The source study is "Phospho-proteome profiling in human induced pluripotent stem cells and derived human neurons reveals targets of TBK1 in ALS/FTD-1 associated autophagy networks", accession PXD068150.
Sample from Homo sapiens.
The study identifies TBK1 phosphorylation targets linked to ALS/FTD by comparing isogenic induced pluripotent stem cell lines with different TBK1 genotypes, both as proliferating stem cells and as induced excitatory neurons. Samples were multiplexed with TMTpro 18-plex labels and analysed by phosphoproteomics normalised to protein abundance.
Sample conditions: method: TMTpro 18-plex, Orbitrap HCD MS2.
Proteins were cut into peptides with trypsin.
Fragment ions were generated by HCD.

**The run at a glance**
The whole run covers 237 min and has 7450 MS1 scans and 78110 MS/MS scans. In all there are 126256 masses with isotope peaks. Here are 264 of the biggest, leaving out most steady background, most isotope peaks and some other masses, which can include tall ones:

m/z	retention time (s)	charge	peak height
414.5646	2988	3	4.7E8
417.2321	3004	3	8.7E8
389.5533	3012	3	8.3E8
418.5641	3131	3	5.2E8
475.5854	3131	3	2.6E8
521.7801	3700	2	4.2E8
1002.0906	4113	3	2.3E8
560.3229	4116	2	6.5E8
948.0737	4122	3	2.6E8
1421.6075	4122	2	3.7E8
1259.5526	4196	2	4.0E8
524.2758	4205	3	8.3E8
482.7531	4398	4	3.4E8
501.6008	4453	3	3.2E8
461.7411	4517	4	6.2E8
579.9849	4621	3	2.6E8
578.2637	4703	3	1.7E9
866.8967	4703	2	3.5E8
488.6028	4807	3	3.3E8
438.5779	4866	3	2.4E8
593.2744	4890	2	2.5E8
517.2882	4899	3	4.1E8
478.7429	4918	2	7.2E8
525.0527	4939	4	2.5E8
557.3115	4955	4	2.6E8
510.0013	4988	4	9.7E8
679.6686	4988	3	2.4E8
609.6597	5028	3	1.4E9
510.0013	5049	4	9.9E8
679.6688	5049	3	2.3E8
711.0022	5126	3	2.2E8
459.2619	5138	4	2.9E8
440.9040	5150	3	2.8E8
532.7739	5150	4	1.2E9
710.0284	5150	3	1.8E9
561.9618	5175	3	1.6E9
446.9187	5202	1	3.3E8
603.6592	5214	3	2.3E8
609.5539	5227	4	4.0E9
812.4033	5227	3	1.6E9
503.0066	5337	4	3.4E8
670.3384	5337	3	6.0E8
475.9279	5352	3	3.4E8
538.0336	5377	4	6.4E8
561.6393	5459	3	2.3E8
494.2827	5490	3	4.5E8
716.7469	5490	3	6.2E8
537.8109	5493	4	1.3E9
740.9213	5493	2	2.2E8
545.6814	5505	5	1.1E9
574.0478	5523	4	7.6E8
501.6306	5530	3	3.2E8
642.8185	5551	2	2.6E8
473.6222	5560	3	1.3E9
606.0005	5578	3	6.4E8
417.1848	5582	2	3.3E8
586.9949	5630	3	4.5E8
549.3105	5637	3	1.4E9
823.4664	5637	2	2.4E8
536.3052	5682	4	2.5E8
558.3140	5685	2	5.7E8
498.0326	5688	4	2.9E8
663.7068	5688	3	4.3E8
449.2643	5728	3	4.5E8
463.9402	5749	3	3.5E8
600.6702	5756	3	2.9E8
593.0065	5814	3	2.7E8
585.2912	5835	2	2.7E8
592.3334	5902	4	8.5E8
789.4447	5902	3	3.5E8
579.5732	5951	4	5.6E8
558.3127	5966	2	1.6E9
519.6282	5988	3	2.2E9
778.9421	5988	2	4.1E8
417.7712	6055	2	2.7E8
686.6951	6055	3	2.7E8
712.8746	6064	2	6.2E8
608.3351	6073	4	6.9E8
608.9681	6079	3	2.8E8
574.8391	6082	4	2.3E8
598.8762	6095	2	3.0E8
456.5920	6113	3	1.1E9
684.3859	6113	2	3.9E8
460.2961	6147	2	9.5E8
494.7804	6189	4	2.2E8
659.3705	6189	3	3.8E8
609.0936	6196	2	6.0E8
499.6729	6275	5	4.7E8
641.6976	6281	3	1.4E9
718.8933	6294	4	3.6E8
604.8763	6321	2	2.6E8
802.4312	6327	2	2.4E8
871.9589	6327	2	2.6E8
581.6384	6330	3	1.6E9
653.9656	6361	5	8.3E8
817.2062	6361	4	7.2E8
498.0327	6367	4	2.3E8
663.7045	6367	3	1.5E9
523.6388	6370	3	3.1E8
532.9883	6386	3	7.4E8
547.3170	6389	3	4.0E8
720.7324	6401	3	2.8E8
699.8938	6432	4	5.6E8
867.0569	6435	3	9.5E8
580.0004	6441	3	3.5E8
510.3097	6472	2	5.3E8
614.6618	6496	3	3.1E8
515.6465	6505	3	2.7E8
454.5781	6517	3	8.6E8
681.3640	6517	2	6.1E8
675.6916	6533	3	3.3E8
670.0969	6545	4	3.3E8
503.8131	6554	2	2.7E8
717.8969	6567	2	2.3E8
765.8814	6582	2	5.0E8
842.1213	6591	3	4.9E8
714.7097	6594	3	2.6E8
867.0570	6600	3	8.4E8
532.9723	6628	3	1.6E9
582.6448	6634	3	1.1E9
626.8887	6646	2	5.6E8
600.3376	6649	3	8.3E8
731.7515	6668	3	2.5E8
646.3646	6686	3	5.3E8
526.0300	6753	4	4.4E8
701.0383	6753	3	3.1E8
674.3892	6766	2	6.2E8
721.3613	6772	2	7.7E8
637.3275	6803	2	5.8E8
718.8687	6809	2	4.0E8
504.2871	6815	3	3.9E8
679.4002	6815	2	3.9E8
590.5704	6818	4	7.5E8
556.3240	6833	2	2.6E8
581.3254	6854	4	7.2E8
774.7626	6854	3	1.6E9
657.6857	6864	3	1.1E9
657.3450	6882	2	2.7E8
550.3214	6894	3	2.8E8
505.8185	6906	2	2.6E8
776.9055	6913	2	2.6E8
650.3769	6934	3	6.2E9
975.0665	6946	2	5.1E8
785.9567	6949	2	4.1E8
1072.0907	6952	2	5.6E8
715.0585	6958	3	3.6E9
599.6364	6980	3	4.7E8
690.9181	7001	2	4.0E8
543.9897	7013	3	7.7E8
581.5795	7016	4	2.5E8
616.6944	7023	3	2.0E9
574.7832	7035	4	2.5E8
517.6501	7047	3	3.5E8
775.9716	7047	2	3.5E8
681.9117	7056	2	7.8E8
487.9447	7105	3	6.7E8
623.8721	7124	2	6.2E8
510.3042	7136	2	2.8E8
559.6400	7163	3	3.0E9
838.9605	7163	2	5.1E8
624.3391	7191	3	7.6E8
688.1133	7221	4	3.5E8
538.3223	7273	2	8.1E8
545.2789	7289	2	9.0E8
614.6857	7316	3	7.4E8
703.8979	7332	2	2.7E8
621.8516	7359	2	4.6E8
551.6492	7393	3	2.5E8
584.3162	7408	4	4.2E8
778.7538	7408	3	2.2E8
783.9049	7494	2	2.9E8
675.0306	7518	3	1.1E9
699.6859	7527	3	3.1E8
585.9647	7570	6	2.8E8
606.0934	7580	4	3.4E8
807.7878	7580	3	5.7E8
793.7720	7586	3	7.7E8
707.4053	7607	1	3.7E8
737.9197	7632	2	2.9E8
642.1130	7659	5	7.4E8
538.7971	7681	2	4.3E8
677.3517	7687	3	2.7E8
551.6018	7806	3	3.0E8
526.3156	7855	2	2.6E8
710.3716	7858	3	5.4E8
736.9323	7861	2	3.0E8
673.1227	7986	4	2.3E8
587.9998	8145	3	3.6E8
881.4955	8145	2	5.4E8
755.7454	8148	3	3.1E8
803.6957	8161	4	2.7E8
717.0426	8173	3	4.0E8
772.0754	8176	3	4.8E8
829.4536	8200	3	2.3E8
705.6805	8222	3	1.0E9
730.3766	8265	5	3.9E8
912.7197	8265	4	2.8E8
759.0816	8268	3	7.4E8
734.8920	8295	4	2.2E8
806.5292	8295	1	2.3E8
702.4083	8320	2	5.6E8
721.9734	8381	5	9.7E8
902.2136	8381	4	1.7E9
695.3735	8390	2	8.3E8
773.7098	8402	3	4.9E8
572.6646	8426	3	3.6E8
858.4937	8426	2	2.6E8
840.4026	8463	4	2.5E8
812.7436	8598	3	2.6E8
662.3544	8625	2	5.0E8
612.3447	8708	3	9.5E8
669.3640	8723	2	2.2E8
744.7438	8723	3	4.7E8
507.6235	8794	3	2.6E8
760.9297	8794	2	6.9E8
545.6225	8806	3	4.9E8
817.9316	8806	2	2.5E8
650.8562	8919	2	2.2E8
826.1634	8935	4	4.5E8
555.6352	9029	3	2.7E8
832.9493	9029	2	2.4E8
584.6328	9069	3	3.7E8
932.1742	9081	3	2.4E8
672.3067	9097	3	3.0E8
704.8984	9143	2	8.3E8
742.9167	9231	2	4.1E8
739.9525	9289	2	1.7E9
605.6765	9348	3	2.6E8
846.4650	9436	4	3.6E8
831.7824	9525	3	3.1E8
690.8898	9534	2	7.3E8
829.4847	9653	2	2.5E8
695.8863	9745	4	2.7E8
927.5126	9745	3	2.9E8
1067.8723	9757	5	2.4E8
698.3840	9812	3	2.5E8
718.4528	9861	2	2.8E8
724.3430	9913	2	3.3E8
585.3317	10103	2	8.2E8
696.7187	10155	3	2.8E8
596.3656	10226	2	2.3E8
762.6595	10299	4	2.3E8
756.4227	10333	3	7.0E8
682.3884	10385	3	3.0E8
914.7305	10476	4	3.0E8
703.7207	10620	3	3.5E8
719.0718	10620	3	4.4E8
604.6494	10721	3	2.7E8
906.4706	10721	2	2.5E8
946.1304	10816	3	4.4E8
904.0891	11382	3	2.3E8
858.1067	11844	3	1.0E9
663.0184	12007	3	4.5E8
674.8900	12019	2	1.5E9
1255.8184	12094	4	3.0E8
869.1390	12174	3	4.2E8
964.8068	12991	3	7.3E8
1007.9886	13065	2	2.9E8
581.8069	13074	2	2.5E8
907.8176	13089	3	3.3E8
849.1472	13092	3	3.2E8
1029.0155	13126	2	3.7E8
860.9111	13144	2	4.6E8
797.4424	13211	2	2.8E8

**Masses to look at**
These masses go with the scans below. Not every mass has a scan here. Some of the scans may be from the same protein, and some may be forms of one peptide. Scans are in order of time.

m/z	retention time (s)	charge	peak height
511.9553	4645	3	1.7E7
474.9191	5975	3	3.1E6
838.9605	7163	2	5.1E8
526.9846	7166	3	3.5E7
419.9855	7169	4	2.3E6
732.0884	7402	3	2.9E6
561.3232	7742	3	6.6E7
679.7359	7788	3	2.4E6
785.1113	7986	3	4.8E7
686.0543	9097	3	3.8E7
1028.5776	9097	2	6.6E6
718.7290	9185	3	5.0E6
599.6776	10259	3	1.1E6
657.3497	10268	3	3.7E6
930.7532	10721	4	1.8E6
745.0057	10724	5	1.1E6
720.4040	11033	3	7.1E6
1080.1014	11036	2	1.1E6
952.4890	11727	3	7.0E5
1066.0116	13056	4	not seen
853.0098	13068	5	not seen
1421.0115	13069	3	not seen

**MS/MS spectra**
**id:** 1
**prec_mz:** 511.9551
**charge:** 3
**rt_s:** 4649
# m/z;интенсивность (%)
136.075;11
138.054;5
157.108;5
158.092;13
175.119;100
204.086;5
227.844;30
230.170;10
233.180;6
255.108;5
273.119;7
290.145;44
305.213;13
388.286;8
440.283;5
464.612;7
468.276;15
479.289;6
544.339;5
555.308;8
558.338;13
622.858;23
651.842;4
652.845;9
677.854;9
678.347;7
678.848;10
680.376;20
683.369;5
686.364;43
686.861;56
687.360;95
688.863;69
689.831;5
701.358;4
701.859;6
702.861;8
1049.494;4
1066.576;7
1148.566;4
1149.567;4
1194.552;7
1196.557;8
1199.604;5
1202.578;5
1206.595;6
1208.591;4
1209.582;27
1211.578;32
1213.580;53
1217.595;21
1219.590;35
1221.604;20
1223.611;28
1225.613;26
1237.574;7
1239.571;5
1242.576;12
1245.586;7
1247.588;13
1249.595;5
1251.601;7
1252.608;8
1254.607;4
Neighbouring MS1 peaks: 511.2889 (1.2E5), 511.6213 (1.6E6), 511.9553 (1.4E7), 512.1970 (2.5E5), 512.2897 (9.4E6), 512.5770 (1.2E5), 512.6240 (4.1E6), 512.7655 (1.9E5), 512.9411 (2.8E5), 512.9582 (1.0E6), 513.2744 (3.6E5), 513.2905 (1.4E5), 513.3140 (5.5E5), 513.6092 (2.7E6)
Sequences that fit:
- [+304.2071]-YSQK[+304.2071]EDR (0.99)
Source protein: Tropomyosin alpha-1 chain (TPM1, P09493)
Interpreted peaks: 175.119: y1; 290.145: y2; 622.858: b5²⁺; 680.376: b6²⁺; 468.276: b1; 305.213: intact tag; 158.092: y1-NH3; 558.338: b4²⁺; 136.075: Imm-Y; 555.308: b2; 1066.576: y6; 273.119: y2-NH3; 683.369: b3; 157.108: y1-H2O; 440.283: a1

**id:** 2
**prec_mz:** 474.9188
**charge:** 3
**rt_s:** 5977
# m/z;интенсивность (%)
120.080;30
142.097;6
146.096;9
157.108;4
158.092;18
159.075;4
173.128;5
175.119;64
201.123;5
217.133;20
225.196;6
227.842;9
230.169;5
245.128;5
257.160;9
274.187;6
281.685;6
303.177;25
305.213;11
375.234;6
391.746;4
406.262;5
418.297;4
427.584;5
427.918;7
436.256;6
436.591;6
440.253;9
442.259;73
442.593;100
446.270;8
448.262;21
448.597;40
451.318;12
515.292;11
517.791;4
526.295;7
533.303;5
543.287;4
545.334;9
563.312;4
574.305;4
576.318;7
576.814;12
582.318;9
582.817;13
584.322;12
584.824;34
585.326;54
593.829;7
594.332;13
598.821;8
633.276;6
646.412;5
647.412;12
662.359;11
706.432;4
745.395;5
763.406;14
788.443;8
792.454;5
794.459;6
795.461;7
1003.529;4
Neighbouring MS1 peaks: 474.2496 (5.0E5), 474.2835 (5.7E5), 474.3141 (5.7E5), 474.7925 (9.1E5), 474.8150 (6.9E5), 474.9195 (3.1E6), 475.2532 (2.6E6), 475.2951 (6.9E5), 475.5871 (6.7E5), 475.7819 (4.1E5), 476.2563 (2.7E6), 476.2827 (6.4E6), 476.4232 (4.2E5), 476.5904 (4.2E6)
Sequences that fit:
- [+304.2071]-TRTFS[+79.9663]ATVR (0.80)
- [+304.2071]-TRT[+79.9663]FSATVR (0.15)
Same sequence; the site is what is uncertain.
Source protein: Calcium-regulated heat-stable protein 1 (CARHSP1, Q9Y2V2)
Interpreted peaks under the best match: 442.593: p-H3PO4³⁺ isotope; 442.259: p-H3PO4³⁺; 175.119: y1; 120.080: Imm-F; 158.092: y1-NH3; 763.406: y7-H3PO4; 515.292: y5-H3PO4; 305.213: intact tag; 662.359: y6-H3PO4; 440.253: b5-H3PO4²⁺; 545.334: b2-NH3; 257.160: y2-NH3; 446.270: y4; 526.295: b7-H3PO4²⁺; 375.234: y3; 274.187: y2; 281.685: b2²⁺; 406.262: b1; 157.108: y1-H2O

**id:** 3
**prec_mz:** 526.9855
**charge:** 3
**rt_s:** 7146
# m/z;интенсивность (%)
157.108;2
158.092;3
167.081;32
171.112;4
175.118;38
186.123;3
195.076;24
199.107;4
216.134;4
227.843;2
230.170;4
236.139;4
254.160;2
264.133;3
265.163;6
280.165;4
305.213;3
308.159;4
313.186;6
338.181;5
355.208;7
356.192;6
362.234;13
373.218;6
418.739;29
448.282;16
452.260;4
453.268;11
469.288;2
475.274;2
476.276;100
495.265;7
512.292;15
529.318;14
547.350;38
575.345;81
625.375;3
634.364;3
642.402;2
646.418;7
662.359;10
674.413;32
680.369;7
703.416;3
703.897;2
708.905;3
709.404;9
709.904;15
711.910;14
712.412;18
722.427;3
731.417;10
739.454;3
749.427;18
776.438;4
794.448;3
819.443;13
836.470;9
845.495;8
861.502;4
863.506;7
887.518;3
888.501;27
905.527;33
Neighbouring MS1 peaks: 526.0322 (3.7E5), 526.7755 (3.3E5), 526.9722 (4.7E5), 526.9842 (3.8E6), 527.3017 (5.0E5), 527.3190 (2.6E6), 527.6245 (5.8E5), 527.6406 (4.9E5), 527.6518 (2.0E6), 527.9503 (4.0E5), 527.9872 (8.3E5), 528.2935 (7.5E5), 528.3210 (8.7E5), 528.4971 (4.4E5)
Sequences that fit:
- [+304.2071]-GNVVPS[-18.0106]PLPTRR (0.90)
Source protein: Calcium-regulated heat-stable protein 1 (CARHSP1, Q9Y2V2)
Interpreted peaks: 476.276: b2; 575.345: b3; 547.350: a3; 175.118: y1; 905.527: y8; 167.081: internal PS[-18.0106]; 674.413: b4; 888.501: y8-NH3; 448.282: a2; 512.292: y4-NH3; 529.318: y4; 362.234: b1; 453.268: y8²⁺; 355.208: internal PTR; 646.418: a4; 313.186: internal NVV; 265.163: y4²⁺; 199.107: internal PT; 171.112: internal PT-CO; 280.165: internal S[-18.0106]PL; 305.213: intact tag; 625.375: y5-NH3; 158.092: y1-NH3; 264.133: internal PS[-18.0106]P; 739.454: y6; 722.427: y6-NH3; 887.518: y8-H2O; 157.108: y1-H2O; 642.402: y5

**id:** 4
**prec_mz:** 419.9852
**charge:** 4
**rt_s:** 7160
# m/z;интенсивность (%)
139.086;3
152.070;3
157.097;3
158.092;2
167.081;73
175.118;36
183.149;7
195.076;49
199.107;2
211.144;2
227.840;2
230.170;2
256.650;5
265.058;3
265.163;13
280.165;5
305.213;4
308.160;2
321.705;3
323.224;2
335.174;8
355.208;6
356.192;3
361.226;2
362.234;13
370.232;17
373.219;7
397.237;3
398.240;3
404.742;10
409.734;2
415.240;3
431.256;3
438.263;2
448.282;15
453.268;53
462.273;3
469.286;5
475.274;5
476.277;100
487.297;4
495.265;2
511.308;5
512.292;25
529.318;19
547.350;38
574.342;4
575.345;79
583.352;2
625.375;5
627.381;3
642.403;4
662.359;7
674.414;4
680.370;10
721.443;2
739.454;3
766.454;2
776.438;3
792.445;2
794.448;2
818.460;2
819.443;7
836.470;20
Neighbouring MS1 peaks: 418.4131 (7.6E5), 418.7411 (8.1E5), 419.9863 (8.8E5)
Against scan 3, this peptide measures about 97.98 Da heavier. The peaks in common include that scan's b2, b3, b4, y1, y4, y4²⁺, y5 and y6.
Sequences that fit:
- [+304.2071]-GNVVPS[+79.9663]PLPTRR (0.99)
Source protein: Calcium-regulated heat-stable protein 1 (CARHSP1, Q9Y2V2)
Interpreted peaks: 476.277: b2; 575.345: b3; 453.268: y8-H3PO4²⁺; 547.350: a3; 175.118: y1; 512.292: y4-NH3; 529.318: y4; 370.232: y6²⁺; 448.282: a2; 265.163: y4²⁺; 362.234: b1; 404.742: y7-H3PO4²⁺; 335.174: y8³⁺; 183.149: internal PL-CO; 355.208: internal PTR; 511.308: y4-H2O; 625.375: y5-NH3; 256.650: y4-NH3²⁺; 674.414: b4; 305.213: intact tag; 642.403: y5; 739.454: y6; 415.240: y3-NH3; 265.058: internal PS[+79.9663]; 321.705: y5²⁺; 361.226: y6-H2O²⁺; 158.092: y1-NH3; 211.144: internal PL; 199.107: internal PT; 721.443: y6-H2O

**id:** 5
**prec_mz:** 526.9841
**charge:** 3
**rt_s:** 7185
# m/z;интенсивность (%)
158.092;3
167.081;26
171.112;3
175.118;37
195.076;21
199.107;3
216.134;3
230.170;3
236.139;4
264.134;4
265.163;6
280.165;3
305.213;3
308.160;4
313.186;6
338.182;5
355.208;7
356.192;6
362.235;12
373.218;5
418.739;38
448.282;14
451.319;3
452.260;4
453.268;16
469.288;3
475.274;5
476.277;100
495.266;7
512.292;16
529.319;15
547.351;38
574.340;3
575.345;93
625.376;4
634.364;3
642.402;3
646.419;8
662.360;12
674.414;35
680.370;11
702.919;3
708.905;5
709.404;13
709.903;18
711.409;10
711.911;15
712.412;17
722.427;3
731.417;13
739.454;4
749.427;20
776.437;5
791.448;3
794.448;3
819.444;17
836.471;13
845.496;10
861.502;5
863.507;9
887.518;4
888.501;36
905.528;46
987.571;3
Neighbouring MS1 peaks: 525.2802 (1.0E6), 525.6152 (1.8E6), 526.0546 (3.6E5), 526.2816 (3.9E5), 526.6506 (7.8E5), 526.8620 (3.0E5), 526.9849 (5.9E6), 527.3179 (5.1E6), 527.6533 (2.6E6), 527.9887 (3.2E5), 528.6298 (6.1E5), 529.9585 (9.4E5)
Same precursor as scan 3. Recurring here: that scan's b4, y1, y4, y4²⁺, y5, y6, y8 and y8²⁺.
Sequences that fit:
- [+304.2071]-GNVVPS[-18.0106]PLPTRR (0.90)
Source protein: Calcium-regulated heat-stable protein 1 (CARHSP1, Q9Y2V2)
Interpreted peaks: 476.277: b2; 575.345: b3; 905.528: y8; 547.351: a3; 175.118: y1; 888.501: y8-NH3; 674.414: b4; 167.081: internal PS[-18.0106]; 512.292: y4-NH3; 453.268: y8²⁺; 529.319: y4; 448.282: a2; 362.235: b1; 646.419: a4; 355.208: internal PTR; 265.163: y4²⁺; 313.186: internal NVV; 887.518: y8-H2O; 739.454: y6; 625.376: y5-NH3; 264.134: internal PS[-18.0106]P; 199.107: internal PT; 305.213: intact tag; 280.165: internal S[-18.0106]PL; 722.427: y6-NH3; 791.448: y7-NH3; 642.402: y5; 171.112: internal PT-CO; 158.092: y1-NH3; 987.571: y9-NH3; 702.919: b11²⁺

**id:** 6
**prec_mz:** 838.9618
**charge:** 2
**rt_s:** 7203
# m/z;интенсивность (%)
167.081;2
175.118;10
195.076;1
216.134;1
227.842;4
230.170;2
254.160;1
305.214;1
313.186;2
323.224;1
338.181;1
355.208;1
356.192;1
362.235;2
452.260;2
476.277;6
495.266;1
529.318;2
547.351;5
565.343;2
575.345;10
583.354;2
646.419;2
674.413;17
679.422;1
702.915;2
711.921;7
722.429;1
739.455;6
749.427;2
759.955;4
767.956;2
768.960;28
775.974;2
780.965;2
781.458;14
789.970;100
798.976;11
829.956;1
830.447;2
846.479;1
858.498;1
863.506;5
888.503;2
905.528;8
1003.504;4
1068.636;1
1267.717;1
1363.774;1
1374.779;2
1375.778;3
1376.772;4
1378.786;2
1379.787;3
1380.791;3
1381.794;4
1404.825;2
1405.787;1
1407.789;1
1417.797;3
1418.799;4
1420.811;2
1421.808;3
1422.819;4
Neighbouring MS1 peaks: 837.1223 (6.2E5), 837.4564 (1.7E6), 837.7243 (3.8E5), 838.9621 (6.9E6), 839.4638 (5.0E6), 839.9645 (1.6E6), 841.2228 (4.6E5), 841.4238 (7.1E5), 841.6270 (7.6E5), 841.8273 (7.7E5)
Same neutral mass as scan 4, in a different charge state. Recurring here: that scan's b1, b2, b3, b4, y1, y4 and y6.
Sequences that fit:
- [+304.2071]-GNVVPS[+79.9663]PLPTRR (0.95)
Source protein: Calcium-regulated heat-stable protein 1 (CARHSP1, Q9Y2V2)
Interpreted peaks: 789.970: p-H3PO4²⁺; 674.413: b4; 575.345: b3; 175.118: y1; 905.528: y8-H3PO4; 476.277: b2; 739.455: y6; 547.351: a3; 1003.504: y8; 1404.825: b11-H3PO4; 529.318: y4; 830.447: p-NH3²⁺; 646.419: a4; 362.235: b1; 565.343: internal PLPTR; 702.915: b11-H3PO4²⁺; 313.186: internal NVV; 722.429: y6-NH3; 355.208: internal PTR; 305.214: intact tag; 829.956: p-H2O²⁺

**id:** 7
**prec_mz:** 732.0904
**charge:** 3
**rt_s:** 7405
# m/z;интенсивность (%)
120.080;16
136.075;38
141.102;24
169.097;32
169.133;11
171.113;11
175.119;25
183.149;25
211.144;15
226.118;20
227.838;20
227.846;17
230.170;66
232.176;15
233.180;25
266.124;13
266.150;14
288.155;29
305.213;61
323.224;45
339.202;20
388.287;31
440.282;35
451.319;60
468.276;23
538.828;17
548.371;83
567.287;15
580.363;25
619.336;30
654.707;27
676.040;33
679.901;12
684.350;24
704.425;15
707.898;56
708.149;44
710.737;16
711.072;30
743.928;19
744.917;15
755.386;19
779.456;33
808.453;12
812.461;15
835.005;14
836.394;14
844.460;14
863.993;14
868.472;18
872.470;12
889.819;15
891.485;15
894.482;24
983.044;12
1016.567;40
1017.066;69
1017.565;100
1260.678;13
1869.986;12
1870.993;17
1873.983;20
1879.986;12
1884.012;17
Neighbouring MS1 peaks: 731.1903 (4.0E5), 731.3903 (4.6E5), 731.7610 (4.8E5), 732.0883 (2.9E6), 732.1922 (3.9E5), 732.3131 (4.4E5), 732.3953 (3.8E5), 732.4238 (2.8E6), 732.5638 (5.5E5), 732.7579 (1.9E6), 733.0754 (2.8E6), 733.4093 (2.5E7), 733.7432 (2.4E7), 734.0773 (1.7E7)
Sequences that fit:
- [+304.2071]-YSEALK[+304.2071]DAQEK[+304.2071] (0.99)
Source protein: Tropomyosin alpha-1 chain (TPM1, P09493) (or a close relative)
Interpreted peaks: 305.213: intact tag; 451.319: y1; 136.075: Imm-Y; 440.282: a1; 779.456: y4; 580.363: y2; 894.482: y5; 684.350: b3; 468.276: b1; 743.928: b8²⁺; 755.386: b4; 868.472: b5; 863.993: y10²⁺; 872.470: b10²⁺

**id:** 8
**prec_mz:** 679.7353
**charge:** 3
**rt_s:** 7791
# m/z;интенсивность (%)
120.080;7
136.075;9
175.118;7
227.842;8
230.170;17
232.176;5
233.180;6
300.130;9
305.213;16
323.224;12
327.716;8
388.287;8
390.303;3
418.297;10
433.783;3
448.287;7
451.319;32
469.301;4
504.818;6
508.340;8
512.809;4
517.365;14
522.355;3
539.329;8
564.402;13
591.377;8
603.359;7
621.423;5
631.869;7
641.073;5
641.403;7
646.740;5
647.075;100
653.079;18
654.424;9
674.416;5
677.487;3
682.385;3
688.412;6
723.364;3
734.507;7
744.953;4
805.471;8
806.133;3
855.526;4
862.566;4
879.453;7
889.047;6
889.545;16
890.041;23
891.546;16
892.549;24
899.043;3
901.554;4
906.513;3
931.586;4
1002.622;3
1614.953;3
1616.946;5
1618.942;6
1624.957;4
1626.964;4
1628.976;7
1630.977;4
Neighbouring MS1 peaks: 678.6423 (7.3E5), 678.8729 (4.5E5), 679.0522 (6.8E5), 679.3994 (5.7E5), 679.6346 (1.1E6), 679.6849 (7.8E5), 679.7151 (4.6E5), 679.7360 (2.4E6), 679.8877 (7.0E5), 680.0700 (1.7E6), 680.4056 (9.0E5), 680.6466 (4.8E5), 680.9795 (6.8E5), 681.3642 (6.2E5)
Sequences that fit:
- [+304.2071]-K[+304.2071]EAAS[+79.9663]QGLLK[+304.2071] (0.99)
Source protein: Protein phosphatase 1 regulatory subunit 16A (PPP1R16A, Q96I34)
Interpreted peaks: 647.075: p-H3PO4³⁺; 451.319: y1; 305.213: intact tag; 564.402: y2; 539.329: b5-H3PO4²⁺; 734.507: y4; 603.359: b6-H3PO4²⁺; 631.869: b7-H3PO4²⁺; 688.412: b8-H3PO4²⁺; 504.818: b4²⁺; 744.953: b9-H3PO4²⁺; 931.586: y6-H3PO4; 469.301: b3²⁺; 862.566: y5; 433.783: b2²⁺; 677.487: y3; 1002.622: y7-H3PO4

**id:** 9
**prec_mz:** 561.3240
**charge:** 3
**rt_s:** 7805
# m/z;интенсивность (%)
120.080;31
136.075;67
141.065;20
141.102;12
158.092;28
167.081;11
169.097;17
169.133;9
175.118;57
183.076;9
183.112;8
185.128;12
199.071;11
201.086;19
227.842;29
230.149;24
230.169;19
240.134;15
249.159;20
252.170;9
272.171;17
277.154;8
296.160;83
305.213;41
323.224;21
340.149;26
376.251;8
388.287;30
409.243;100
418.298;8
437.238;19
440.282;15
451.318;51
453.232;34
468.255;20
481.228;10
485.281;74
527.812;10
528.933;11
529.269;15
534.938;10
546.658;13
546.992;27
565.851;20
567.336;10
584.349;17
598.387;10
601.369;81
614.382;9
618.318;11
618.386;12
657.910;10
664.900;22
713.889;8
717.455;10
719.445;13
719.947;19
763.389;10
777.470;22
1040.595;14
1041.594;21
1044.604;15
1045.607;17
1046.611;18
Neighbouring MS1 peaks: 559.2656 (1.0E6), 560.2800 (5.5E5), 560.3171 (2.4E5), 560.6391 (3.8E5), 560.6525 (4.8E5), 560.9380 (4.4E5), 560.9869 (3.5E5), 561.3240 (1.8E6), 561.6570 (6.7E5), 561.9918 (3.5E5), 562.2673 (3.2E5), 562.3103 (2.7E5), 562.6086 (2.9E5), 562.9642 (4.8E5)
Sequences that fit: no peptide assigned

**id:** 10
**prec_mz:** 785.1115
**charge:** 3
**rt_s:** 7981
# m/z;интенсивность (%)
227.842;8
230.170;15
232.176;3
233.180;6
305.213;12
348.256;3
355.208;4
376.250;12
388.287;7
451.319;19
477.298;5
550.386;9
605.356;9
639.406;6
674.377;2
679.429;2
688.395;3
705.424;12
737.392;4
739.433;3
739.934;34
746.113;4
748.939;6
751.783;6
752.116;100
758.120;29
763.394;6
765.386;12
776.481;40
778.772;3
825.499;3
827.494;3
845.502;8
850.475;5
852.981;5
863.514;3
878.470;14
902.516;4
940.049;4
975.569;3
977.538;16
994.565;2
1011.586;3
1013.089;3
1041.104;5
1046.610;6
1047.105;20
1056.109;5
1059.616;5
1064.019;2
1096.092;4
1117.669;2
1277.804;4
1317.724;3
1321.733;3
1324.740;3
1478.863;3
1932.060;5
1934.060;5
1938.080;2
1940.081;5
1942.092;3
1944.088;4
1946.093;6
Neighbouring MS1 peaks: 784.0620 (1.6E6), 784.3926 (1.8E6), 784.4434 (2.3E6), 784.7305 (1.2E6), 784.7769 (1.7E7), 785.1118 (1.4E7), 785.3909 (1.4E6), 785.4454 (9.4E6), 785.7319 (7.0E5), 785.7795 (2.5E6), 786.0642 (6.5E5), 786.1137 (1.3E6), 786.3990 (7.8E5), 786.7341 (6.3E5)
Sequences that fit: unidentified

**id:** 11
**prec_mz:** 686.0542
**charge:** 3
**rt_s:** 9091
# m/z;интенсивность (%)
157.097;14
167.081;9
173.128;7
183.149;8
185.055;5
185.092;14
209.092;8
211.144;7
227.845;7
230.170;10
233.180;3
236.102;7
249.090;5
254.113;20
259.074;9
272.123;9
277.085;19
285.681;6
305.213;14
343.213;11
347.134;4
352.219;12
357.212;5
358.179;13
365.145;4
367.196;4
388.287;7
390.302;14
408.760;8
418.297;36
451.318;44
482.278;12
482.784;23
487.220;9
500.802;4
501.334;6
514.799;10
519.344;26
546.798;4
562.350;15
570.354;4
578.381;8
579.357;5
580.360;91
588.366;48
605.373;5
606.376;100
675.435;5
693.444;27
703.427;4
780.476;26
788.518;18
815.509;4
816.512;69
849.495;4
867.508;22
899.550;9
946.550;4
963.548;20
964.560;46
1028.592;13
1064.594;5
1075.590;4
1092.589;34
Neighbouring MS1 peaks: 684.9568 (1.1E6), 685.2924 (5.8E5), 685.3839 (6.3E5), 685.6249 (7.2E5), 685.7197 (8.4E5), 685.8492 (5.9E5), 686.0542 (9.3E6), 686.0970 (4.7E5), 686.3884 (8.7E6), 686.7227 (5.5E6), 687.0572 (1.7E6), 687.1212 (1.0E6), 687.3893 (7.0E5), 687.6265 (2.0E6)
Sequences that fit:
- [+304.2071]-ITSPLM[+15.9949]EPSSIEK[+304.2071] (0.99)
Source protein: Proteasome subunit alpha type-5 (PSMA5, P28066)
Interpreted peaks: 606.376: b3; 580.360: y2; 816.512: b5; 588.366: b3-H2O; 964.560: y6; 451.318: y1; 418.297: b1; 1092.589: b7; 693.444: y3; 780.476: y4; 519.344: b2; 482.784: y6²⁺; 867.508: y5; 254.113: internal PSS-H2O; 963.548: b6; 277.085: internal M[+15.9949]E; 788.518: a5; 562.350: y2-H2O; 185.092: internal SP; 305.213: intact tag; 390.302: a1; 157.097: internal SP-CO; 1028.592: b7-CH4SO; 358.179: internal PLM[+15.9949]; 167.081: internal SP-H2O; 487.220: internal PLM[+15.9949]E; 272.123: internal PSS; 899.550: b6-CH4SO; 259.074: internal M[+15.9949]E-H2O; 578.381: a3; 183.149: internal PL-CO; 211.144: internal PL; 501.334: b2-H2O; 675.435: y3-H2O; 249.090: internal M[+15.9949]E-CO; 1064.594: a7; 849.495: y5-H2O; 703.427: b4; 1075.590: y7-H2O; 946.550: y6-H2O

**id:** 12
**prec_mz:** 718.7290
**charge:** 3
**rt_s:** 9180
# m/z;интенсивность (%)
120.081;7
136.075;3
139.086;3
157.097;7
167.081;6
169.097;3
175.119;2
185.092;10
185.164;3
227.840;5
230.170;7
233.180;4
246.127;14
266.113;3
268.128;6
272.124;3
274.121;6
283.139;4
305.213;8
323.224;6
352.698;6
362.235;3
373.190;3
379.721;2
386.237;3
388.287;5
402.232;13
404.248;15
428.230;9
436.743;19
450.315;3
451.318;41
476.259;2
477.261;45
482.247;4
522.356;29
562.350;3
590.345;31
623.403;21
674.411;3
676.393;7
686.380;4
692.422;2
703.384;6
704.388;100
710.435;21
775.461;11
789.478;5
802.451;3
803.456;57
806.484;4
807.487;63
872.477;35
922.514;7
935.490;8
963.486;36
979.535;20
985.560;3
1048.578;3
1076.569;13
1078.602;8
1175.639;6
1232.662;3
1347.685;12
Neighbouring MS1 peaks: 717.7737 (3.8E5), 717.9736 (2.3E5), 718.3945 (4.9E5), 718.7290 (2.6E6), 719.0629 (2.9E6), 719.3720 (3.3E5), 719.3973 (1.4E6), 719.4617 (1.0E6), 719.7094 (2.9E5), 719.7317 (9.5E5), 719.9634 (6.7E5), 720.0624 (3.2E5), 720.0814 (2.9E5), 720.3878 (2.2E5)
Sequences that fit:
- [+304.2071]-GDINVC[+57.0215]IVGDPSTAK[+304.2071] (0.99)
Source protein: DNA replication licensing factor MCM6 (MCM6, Q14566)
Interpreted peaks: 704.388: b4; 807.487: y5; 803.456: b5; 477.261: b2; 451.318: y1; 963.486: b6; 590.345: b3; 522.356: y2; 623.403: y3; 710.435: y4; 979.535: y7; 404.248: y5²⁺; 246.127: internal C[+57.0215]I-CO; 1076.569: b7; 1347.685: b10; 775.461: a5; 185.092: internal PS; 305.213: intact tag; 935.490: a6; 1078.602: y8; 157.097: internal VG; 676.393: a4; 922.514: y6; 1175.639: b8; 167.081: internal PS-H2O; 274.121: internal C[+57.0215]I; 789.478: y5-H2O; 686.380: b4-H2O; 562.350: a3; 362.235: b1; 1232.662: b9; 272.124: internal VGD; 1048.578: a7; 373.190: internal VC[+57.0215]I; 692.422: y4-H2O

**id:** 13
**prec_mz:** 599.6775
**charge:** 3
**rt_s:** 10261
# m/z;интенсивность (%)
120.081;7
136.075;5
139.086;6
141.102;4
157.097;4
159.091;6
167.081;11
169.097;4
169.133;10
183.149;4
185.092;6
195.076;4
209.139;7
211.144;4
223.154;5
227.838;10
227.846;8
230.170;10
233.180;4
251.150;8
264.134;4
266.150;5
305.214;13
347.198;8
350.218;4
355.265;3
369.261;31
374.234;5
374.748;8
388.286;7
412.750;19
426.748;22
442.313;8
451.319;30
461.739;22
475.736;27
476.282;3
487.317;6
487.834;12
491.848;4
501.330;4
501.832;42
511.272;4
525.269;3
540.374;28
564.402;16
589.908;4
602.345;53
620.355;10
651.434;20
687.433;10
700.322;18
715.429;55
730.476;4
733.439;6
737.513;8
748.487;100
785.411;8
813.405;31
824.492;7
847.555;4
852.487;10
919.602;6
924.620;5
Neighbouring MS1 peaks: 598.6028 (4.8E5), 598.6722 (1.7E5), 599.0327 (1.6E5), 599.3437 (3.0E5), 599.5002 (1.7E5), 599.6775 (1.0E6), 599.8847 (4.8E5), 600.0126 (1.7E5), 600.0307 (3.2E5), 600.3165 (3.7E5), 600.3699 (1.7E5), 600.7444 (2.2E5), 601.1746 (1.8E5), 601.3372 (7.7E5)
Sequences that fit:
- [+304.2071]-S[+79.9663]LDLHVPSLK[+304.2071] (0.99)
Source protein: Regulator of telomere elongation helicase 1 (RTEL1, Q9NZ71)
Interpreted peaks: 748.487: y4; 715.429: b4-H3PO4; 602.345: b3-H3PO4; 813.405: b4; 451.319: y1; 475.736: b5²⁺; 426.748: b5-H3PO4²⁺; 651.434: y3; 700.322: b3; 564.402: y2; 305.214: intact tag; 167.081: internal PS-H2O; 852.487: b5-H3PO4; 251.150: internal LH; 785.411: a4; 374.748: y4²⁺; 487.317: b2-H3PO4; 185.092: internal PS; 223.154: internal LH-CO; 730.476: y4-H2O; 847.555: y5; 157.097: internal PS-CO; 350.218: internal LHV; 476.282: b6-H3PO4²⁺; 525.269: b6²⁺

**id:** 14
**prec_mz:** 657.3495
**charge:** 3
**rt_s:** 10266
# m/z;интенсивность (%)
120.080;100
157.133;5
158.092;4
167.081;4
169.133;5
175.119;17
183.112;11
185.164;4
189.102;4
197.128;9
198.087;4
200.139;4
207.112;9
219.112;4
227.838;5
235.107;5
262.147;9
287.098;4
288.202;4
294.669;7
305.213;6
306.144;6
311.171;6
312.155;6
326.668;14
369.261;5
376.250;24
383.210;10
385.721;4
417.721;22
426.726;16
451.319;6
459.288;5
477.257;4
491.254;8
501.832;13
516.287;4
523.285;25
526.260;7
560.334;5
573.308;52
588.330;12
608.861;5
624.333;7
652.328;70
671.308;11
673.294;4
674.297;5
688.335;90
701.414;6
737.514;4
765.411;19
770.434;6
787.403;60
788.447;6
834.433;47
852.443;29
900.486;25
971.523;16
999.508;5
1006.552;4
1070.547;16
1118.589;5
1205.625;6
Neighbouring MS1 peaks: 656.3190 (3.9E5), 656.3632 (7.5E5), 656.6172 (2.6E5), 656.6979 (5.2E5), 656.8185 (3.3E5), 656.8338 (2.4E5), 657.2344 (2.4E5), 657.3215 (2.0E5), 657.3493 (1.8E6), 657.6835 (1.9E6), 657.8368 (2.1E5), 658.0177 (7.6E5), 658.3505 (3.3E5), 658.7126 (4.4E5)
Sequences that fit: no reliable match

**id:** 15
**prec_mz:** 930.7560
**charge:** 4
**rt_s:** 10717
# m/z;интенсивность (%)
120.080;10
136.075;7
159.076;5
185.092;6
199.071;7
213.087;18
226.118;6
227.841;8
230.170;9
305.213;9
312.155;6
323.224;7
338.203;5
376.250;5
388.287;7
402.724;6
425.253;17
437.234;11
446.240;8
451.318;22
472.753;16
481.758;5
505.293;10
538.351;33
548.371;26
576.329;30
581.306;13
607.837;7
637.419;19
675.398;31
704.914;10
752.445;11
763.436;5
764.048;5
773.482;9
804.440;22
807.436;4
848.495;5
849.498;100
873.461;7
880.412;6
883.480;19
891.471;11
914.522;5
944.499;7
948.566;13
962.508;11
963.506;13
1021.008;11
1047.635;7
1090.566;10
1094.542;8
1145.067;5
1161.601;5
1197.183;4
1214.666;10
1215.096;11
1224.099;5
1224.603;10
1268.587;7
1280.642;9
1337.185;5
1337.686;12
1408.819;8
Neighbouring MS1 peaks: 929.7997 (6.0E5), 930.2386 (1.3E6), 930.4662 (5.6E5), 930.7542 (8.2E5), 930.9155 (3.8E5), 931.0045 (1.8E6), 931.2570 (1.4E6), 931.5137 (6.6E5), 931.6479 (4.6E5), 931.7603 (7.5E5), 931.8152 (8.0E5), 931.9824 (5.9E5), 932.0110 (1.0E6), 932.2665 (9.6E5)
Sequences that fit:
- [+304.2071]-AEAVESAQAGDK[+304.2071]C[+57.0215]DFTGTLIVVPDVSK[+304.2071] (0.99)
Source protein: DNA replication licensing factor MCM6 (MCM6, Q14566)
Interpreted peaks: 849.498: y5; 538.351: y2; 675.398: b4; 576.329: b3; 451.318: y1; 804.440: b5; 883.480: b12²⁺; 637.419: y3; 213.087: internal PD; 425.253: y5²⁺; 948.566: y6; 963.506: b7 isotope; 1337.686: b20²⁺ isotope; 962.508: b7; 1215.096: b18-H2O²⁺; 752.445: y4; 891.471: b6; 1021.008: b14²⁺; 120.080: Imm-F; 1224.603: b18²⁺ isotope; 1090.566: b8; 505.293: b2; 305.213: intact tag; 1280.642: b19²⁺; 1094.542: b15²⁺; 873.461: b6-H2O; 1047.635: y7; 944.499: b7-H2O; 312.155: internal VPD; 185.092: internal PD-CO; 376.250: b1; 1337.185: b20²⁺; 159.076: internal SA; 1224.099: b18²⁺; 1161.601: b9; 1145.067: b16²⁺

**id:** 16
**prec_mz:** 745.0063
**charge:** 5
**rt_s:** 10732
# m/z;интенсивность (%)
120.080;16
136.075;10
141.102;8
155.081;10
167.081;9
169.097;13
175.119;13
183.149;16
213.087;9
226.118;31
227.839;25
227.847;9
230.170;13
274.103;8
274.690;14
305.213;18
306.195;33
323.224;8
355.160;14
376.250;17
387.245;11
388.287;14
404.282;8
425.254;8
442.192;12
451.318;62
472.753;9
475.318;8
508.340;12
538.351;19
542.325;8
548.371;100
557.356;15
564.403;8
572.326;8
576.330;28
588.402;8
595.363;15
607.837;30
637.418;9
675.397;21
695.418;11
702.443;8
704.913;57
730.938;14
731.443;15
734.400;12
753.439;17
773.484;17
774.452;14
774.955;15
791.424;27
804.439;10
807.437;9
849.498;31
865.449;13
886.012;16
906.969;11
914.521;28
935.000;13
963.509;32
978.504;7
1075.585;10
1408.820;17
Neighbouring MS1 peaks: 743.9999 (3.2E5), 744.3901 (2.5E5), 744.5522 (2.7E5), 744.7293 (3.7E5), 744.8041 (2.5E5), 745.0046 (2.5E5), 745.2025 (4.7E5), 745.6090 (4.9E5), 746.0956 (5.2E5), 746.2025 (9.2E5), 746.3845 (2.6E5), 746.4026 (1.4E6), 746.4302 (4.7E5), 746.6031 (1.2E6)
Sequences that fit:
- [+304.2071]-AEAVESAQAGDK[+304.2071]C[+57.0215]DFTGTLIVVPDVSK[+304.2071] with an M+1 precursor (0.90)
Source protein: DNA replication licensing factor MCM6 (MCM6, Q14566)
Interpreted peaks: 451.318: y1; 849.498: y5; 576.330: b3; 675.397: b4; 538.351: y2; 305.213: intact tag; 376.250: b1; 120.080: Imm-F; 804.439: b5; 637.418: y3; 425.254: y5²⁺

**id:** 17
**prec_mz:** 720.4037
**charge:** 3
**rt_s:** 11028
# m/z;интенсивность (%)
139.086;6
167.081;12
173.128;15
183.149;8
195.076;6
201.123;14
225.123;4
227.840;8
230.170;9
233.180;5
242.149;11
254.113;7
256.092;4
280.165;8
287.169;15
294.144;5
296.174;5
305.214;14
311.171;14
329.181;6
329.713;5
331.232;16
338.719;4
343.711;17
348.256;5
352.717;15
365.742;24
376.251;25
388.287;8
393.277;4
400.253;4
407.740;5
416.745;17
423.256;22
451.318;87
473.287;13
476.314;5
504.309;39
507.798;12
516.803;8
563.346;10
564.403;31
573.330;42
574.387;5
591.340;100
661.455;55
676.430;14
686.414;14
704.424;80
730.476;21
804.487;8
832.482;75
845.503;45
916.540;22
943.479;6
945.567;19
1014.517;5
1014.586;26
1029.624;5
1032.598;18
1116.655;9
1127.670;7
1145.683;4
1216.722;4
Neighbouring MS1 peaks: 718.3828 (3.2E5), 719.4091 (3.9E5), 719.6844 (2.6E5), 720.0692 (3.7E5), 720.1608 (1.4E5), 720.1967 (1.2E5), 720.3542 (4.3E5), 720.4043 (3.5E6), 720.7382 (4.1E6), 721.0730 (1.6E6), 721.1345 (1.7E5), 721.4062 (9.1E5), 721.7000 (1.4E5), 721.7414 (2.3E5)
Sequences that fit:
- [+304.2071]-AQSLQLSLADS[+79.9663]PLK[+304.2071] (0.99)
Source protein: Coiled-coil domain-containing protein 71 (CCDC71, Q8IV32)
Interpreted peaks: 591.340: b3; 451.318: y1; 704.424: b4; 832.482: b5; 661.455: y3; 845.503: y5-H3PO4; 573.330: b3-H2O; 504.309: b2; 564.403: y2; 1014.586: b7-H2O; 376.251: b1; 365.742: y4-H3PO4²⁺; 916.540: y6-H3PO4; 423.256: y5-H3PO4²⁺; 730.476: y4-H3PO4; 945.567: b6; 1032.598: b7; 331.232: y3²⁺; 173.128: internal SL-CO; 305.214: intact tag; 311.171: internal QSL-H2O; 686.414: b4-H2O; 676.430: a4; 201.123: internal SL; 242.149: internal LQ; 563.346: a3; 1116.655: y8-H3PO4; 804.487: a5; 1127.670: b8-H2O; 329.181: internal QSL; 943.479: y5; 1029.624: y7-H3PO4; 1014.517: y6; 348.256: a1; 476.314: a2; 1145.683: b8; 1216.722: b9

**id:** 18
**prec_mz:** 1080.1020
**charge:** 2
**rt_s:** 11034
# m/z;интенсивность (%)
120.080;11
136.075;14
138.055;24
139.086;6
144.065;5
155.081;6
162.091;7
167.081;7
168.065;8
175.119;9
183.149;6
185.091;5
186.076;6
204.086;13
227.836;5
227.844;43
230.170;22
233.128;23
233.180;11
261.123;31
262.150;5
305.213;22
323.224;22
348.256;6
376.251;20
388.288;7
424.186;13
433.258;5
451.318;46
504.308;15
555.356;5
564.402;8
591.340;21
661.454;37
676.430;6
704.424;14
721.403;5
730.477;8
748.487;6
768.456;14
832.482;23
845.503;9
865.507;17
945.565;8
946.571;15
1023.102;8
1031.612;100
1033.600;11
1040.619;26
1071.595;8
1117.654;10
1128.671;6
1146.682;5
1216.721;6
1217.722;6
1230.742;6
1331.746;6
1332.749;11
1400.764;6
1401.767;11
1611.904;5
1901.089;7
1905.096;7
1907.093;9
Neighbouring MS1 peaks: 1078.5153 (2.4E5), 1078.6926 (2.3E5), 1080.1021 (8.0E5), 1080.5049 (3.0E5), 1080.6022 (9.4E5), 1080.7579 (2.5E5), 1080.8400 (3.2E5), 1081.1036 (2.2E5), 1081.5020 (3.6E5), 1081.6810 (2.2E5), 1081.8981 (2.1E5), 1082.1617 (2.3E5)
Same neutral mass as scan 17, at another charge and at about the same time. Shared peaks include scan 17's b3, b4, b5, b6, b9, y1, y2 and y3.
Sequences that fit:
- [+304.2071]-AQSLQLSLADS[+79.9663]PLK[+304.2071] (0.99)
Source protein: Coiled-coil domain-containing protein 71 (CCDC71, Q8IV32)
Interpreted peaks: 451.318: y1; 661.454: y3; 832.482: b5; 305.213: intact tag; 591.340: b3; 376.251: b1; 504.308: b2; 704.424: b4; 845.503: y5-H3PO4; 945.565: b6; 1071.595: p-NH3²⁺; 564.402: y2; 730.477: y4-H3PO4; 348.256: a1; 676.430: a4; 1217.722: b9 isotope; 1400.764: b11-H3PO4; 1331.746: b10; 1216.721: b9

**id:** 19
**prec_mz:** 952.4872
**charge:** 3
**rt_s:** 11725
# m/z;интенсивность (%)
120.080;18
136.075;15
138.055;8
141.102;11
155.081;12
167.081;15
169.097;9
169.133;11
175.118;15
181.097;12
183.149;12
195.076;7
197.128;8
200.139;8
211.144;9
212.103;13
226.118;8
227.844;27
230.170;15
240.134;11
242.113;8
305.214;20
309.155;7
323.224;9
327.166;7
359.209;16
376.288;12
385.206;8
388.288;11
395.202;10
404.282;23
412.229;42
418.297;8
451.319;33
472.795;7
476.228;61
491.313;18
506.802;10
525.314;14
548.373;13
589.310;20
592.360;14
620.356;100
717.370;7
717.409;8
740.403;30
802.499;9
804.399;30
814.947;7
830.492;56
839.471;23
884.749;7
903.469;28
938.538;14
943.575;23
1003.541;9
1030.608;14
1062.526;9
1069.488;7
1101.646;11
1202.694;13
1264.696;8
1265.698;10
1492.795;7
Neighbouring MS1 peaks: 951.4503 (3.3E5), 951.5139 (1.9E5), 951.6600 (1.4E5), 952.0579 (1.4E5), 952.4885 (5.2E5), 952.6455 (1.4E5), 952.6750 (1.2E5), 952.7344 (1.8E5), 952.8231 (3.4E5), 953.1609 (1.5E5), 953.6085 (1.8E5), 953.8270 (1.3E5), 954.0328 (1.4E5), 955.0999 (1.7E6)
Sequences that fit:
- [+304.2071]-VSEPLLSATSAS[+79.9663]PTQVVSQLPM[+15.9949]GR (0.70)
- [+304.2071]-VSEPLLSATSASPT[+79.9663]QVVSQLPM[+15.9949]GR (0.15)
- [+304.2071]-VSEPLLSATS[+79.9663]ASPTQVVSQLPM[+15.9949]GR (0.15)
Same sequence; the site is what is uncertain.
Source protein: Myocardin-related transcription factor A (MRTFA, Q969V6)
Interpreted peaks under the best match: 620.356: b3; 476.228: y4; 830.492: b5; 412.229: y4-CH4SO; 740.403: y7-CH4SO; 804.399: y7; 903.469: y8; 943.575: b6; 839.471: y8-CH4SO; 404.282: b1; 589.310: y5; 305.214: intact tag; 491.313: b2; 175.118: y1; 592.360: a3; 938.538: y9-CH4SO; 1030.608: b7; 525.314: y5-CH4SO; 1202.694: b9; 376.288: a1; 183.149: internal PL-CO; 1101.646: b8; 1265.698: y12-CH4SO isotope; 211.144: internal PL; 802.499: a5; 717.409: b4; 1264.696: y12-CH4SO; 309.155: internal PTQ-H2O; 327.166: internal PTQ; 717.370: y6

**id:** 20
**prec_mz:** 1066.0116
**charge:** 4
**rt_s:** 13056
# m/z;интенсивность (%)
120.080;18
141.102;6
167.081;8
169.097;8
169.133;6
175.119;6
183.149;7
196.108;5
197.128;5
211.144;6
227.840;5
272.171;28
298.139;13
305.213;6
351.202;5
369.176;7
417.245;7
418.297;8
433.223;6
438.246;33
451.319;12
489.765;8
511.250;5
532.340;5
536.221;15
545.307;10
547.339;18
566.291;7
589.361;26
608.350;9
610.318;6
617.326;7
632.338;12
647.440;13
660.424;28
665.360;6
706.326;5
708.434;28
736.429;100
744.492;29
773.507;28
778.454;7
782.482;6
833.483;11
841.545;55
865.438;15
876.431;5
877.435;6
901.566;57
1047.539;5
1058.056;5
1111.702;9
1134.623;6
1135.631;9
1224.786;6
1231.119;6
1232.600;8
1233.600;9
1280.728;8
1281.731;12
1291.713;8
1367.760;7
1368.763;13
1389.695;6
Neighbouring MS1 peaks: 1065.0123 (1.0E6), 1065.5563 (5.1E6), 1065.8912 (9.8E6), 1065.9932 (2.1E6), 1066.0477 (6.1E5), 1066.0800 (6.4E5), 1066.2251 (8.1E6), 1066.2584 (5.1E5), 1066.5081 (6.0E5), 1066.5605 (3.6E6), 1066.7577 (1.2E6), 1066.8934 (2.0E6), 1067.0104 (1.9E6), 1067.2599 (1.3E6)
Sequences that fit:
- [+304.2071]-NM[+15.9949]VAELS[+79.9663]SVFLDSLYSTDTVTQGSQM[+15.9949]NGSPK[+304.2071]PH (0.35)
- [+304.2071]-NM[+15.9949]VAELSS[+79.9663]VFLDSLYSTDTVTQGSQM[+15.9949]NGSPK[+304.2071]PH (0.10)
- [+304.2071]-NM[+15.9949]VAELSSVFLDSLYSTDTVTQGSQM[+15.9949]NGS[+79.9663]PK[+304.2071]PH (0.05)
Same sequence; the site is what is uncertain.
Source protein: Sphingosine-1-phosphate lyase 1 (SGPL1, O95470), if the peptide is right
Interpreted peaks under the best match: 120.080: Imm-F; 865.438: b5; 566.291: b2; 665.360: b3; 782.482: y4; 305.213: intact tag; 1047.539: b7-H3PO4

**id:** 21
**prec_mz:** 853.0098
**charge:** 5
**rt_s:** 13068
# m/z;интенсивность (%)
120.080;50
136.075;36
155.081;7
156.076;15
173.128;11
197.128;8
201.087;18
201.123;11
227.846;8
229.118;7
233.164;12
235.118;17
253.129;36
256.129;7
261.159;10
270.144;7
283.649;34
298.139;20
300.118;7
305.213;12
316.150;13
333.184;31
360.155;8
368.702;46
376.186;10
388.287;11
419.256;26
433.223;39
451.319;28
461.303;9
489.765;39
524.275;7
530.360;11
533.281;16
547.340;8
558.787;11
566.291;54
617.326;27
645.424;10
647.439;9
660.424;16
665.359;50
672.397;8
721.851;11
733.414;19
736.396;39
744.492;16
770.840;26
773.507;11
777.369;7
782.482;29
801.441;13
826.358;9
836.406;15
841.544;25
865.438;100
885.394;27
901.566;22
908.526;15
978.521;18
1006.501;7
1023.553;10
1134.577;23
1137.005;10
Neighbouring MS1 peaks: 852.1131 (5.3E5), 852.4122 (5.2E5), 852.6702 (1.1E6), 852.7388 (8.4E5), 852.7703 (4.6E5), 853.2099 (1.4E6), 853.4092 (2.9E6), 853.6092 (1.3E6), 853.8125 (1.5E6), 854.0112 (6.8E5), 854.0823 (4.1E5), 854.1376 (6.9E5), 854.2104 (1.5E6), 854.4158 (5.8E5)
Sequences that fit:
- [+304.2071]-NM[+15.9949]VAELSSVFLDSLYSTDTVTQGSQM[+15.9949]NGS[+79.9663]PK[+304.2071]PH (0.40)
- [+304.2071]-NM[+15.9949]VAELSS[+79.9663]VFLDSLYSTDTVTQGSQM[+15.9949]NGSPK[+304.2071]PH (0.25)
- [+304.2071]-NM[+15.9949]VAELS[+79.9663]SVFLDSLYSTDTVTQGSQM[+15.9949]NGSPK[+304.2071]PH (0.15)
Same sequence; the site is what is uncertain.
Source protein: Sphingosine-1-phosphate lyase 1 (SGPL1, O95470)
Interpreted peaks under the best match: 865.438: b5; 566.291: b2; 120.080: Imm-F; 665.359: b3; 736.396: b4; 253.129: y2; 136.075: Imm-Y; 782.482: y4; 419.256: b1; 1134.577: b8-H2O; 298.139: internal LDS-H2O; 978.521: b6; 235.118: y2-H2O; 908.526: y6-H3PO4; 156.076: y1; 801.441: b5-CH4SO; 316.150: internal LDS; 305.213: intact tag; 376.186: internal FLD; 672.397: b4-CH4SO; 1006.501: y6

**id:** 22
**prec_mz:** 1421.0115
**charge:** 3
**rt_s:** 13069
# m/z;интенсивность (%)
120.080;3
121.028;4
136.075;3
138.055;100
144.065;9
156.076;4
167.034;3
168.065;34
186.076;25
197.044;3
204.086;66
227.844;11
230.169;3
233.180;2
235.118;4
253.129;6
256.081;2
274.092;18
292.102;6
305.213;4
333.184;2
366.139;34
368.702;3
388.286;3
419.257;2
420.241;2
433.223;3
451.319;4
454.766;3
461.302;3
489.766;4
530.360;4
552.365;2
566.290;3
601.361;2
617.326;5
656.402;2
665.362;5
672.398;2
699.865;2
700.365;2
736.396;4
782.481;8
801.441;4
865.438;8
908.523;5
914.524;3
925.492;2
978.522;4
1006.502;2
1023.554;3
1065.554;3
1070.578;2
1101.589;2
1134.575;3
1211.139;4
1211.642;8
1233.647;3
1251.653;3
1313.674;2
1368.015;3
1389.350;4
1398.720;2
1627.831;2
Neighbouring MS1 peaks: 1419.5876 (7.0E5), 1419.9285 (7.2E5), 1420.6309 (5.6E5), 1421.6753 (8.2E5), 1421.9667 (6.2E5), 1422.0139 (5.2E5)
Sequences that fit:
- [+304.2071]-NM[+15.9949]VAELSSVFLDSLYSTDTVTQGSQM[+15.9949]NGS[+79.9663]PK[+304.2071]PH (0.85)
Source protein: Sphingosine-1-phosphate lyase 1 (SGPL1, O95470)
Interpreted peaks: 782.481: y4; 865.438: b5; 253.129: y2; 908.523: y6-H3PO4; 665.362: b3; 801.441: b5-CH4SO; 235.118: y2-H2O; 978.522: b6; 305.213: intact tag; 736.396: b4; 156.076: y1; 566.290: b2; 120.080: Imm-F; 1134.575: b8-H2O; 136.075: Imm-Y; 1251.653: b9; 1065.554: b7; 1233.647: b9-H2O; 914.524: b6-CH4SO; 454.766: y6-H3PO4²⁺; 419.257: b1; 672.398: b4-CH4SO; 1398.720: b10; 1006.502: y6; 601.361: b3-CH4SO

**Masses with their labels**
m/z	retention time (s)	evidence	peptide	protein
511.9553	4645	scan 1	[+304.2071]-YSQK[+304.2071]EDR	TPM1
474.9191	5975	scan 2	[+304.2071]-TRTFS[+79.9663]ATVR (site uncertain)	CARHSP1
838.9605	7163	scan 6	[+304.2071]-GNVVPS[+79.9663]PLPTRR	CARHSP1
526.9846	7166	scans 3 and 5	[+304.2071]-GNVVPS[-18.0106]PLPTRR	CARHSP1
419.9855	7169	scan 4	[+304.2071]-GNVVPS[+79.9663]PLPTRR	CARHSP1
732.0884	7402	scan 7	[+304.2071]-YSEALK[+304.2071]DAQEK[+304.2071]	TPM1 (or a close relative)
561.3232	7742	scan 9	unlabelled	-
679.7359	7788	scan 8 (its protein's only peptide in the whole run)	[+304.2071]-K[+304.2071]EAAS[+79.9663]QGLLK[+304.2071]	PPP1R16A (rests on one peptide)
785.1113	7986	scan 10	unlabelled	-
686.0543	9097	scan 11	[+304.2071]-ITSPLM[+15.9949]EPSSIEK[+304.2071]	PSMA5
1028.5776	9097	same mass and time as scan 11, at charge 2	[+304.2071]-ITSPLM[+15.9949]EPSSIEK[+304.2071]	PSMA5
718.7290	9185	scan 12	[+304.2071]-GDINVC[+57.0215]IVGDPSTAK[+304.2071]	MCM6
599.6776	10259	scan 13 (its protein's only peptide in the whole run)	[+304.2071]-S[+79.9663]LDLHVPSLK[+304.2071]	RTEL1 (rests on one peptide)
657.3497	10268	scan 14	unlabelled	-
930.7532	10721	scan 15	[+304.2071]-AEAVESAQAGDK[+304.2071]C[+57.0215]DFTGTLIVVPDVSK[+304.2071]	MCM6
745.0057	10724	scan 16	[+304.2071]-AEAVESAQAGDK[+304.2071]C[+57.0215]DFTGTLIVVPDVSK[+304.2071] with an M+1 precursor	MCM6
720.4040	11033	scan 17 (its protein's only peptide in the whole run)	[+304.2071]-AQSLQLSLADS[+79.9663]PLK[+304.2071]	CCDC71 (rests on one peptide)
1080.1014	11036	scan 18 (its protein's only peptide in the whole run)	[+304.2071]-AQSLQLSLADS[+79.9663]PLK[+304.2071]	CCDC71 (rests on one peptide)
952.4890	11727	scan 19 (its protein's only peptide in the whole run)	[+304.2071]-VSEPLLSATSAS[+79.9663]PTQVVSQLPM[+15.9949]GR (site uncertain)	MRTFA (rests on one peptide)
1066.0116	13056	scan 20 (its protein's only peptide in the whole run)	[+304.2071]-NM[+15.9949]VAELS[+79.9663]SVFLDSLYSTDTVTQGSQM[+15.9949]NGSPK[+304.2071]PH (only a guess)	SGPL1, if the peptide is right (rests on one peptide)
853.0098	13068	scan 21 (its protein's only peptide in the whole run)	[+304.2071]-NM[+15.9949]VAELSSVFLDSLYSTDTVTQGSQM[+15.9949]NGS[+79.9663]PK[+304.2071]PH (site uncertain)	SGPL1 (rests on one peptide)
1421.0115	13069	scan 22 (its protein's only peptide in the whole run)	[+304.2071]-NM[+15.9949]VAELSSVFLDSLYSTDTVTQGSQM[+15.9949]NGS[+79.9663]PK[+304.2071]PH	SGPL1 (rests on one peptide)

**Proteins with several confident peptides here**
- Scans 1 and 7: 2 peptides of Tropomyosin alpha-1 chain (TPM1, P09493). These scans cover residues 60-70 and 214-220 of its 284 residues. 1 of the peptides could also come from a close relative.
- Scans 2, 3, 4, 5 and 6: 2 peptides of Calcium-regulated heat-stable protein 1 (CARHSP1, Q9Y2V2). These scans cover residues 36-56 of its 147 residues.
- Scans 12, 15 and 16: 2 peptides of DNA replication licensing factor MCM6 (MCM6, Q14566). These scans cover residues 230-256 and 388-402 of its 821 residues.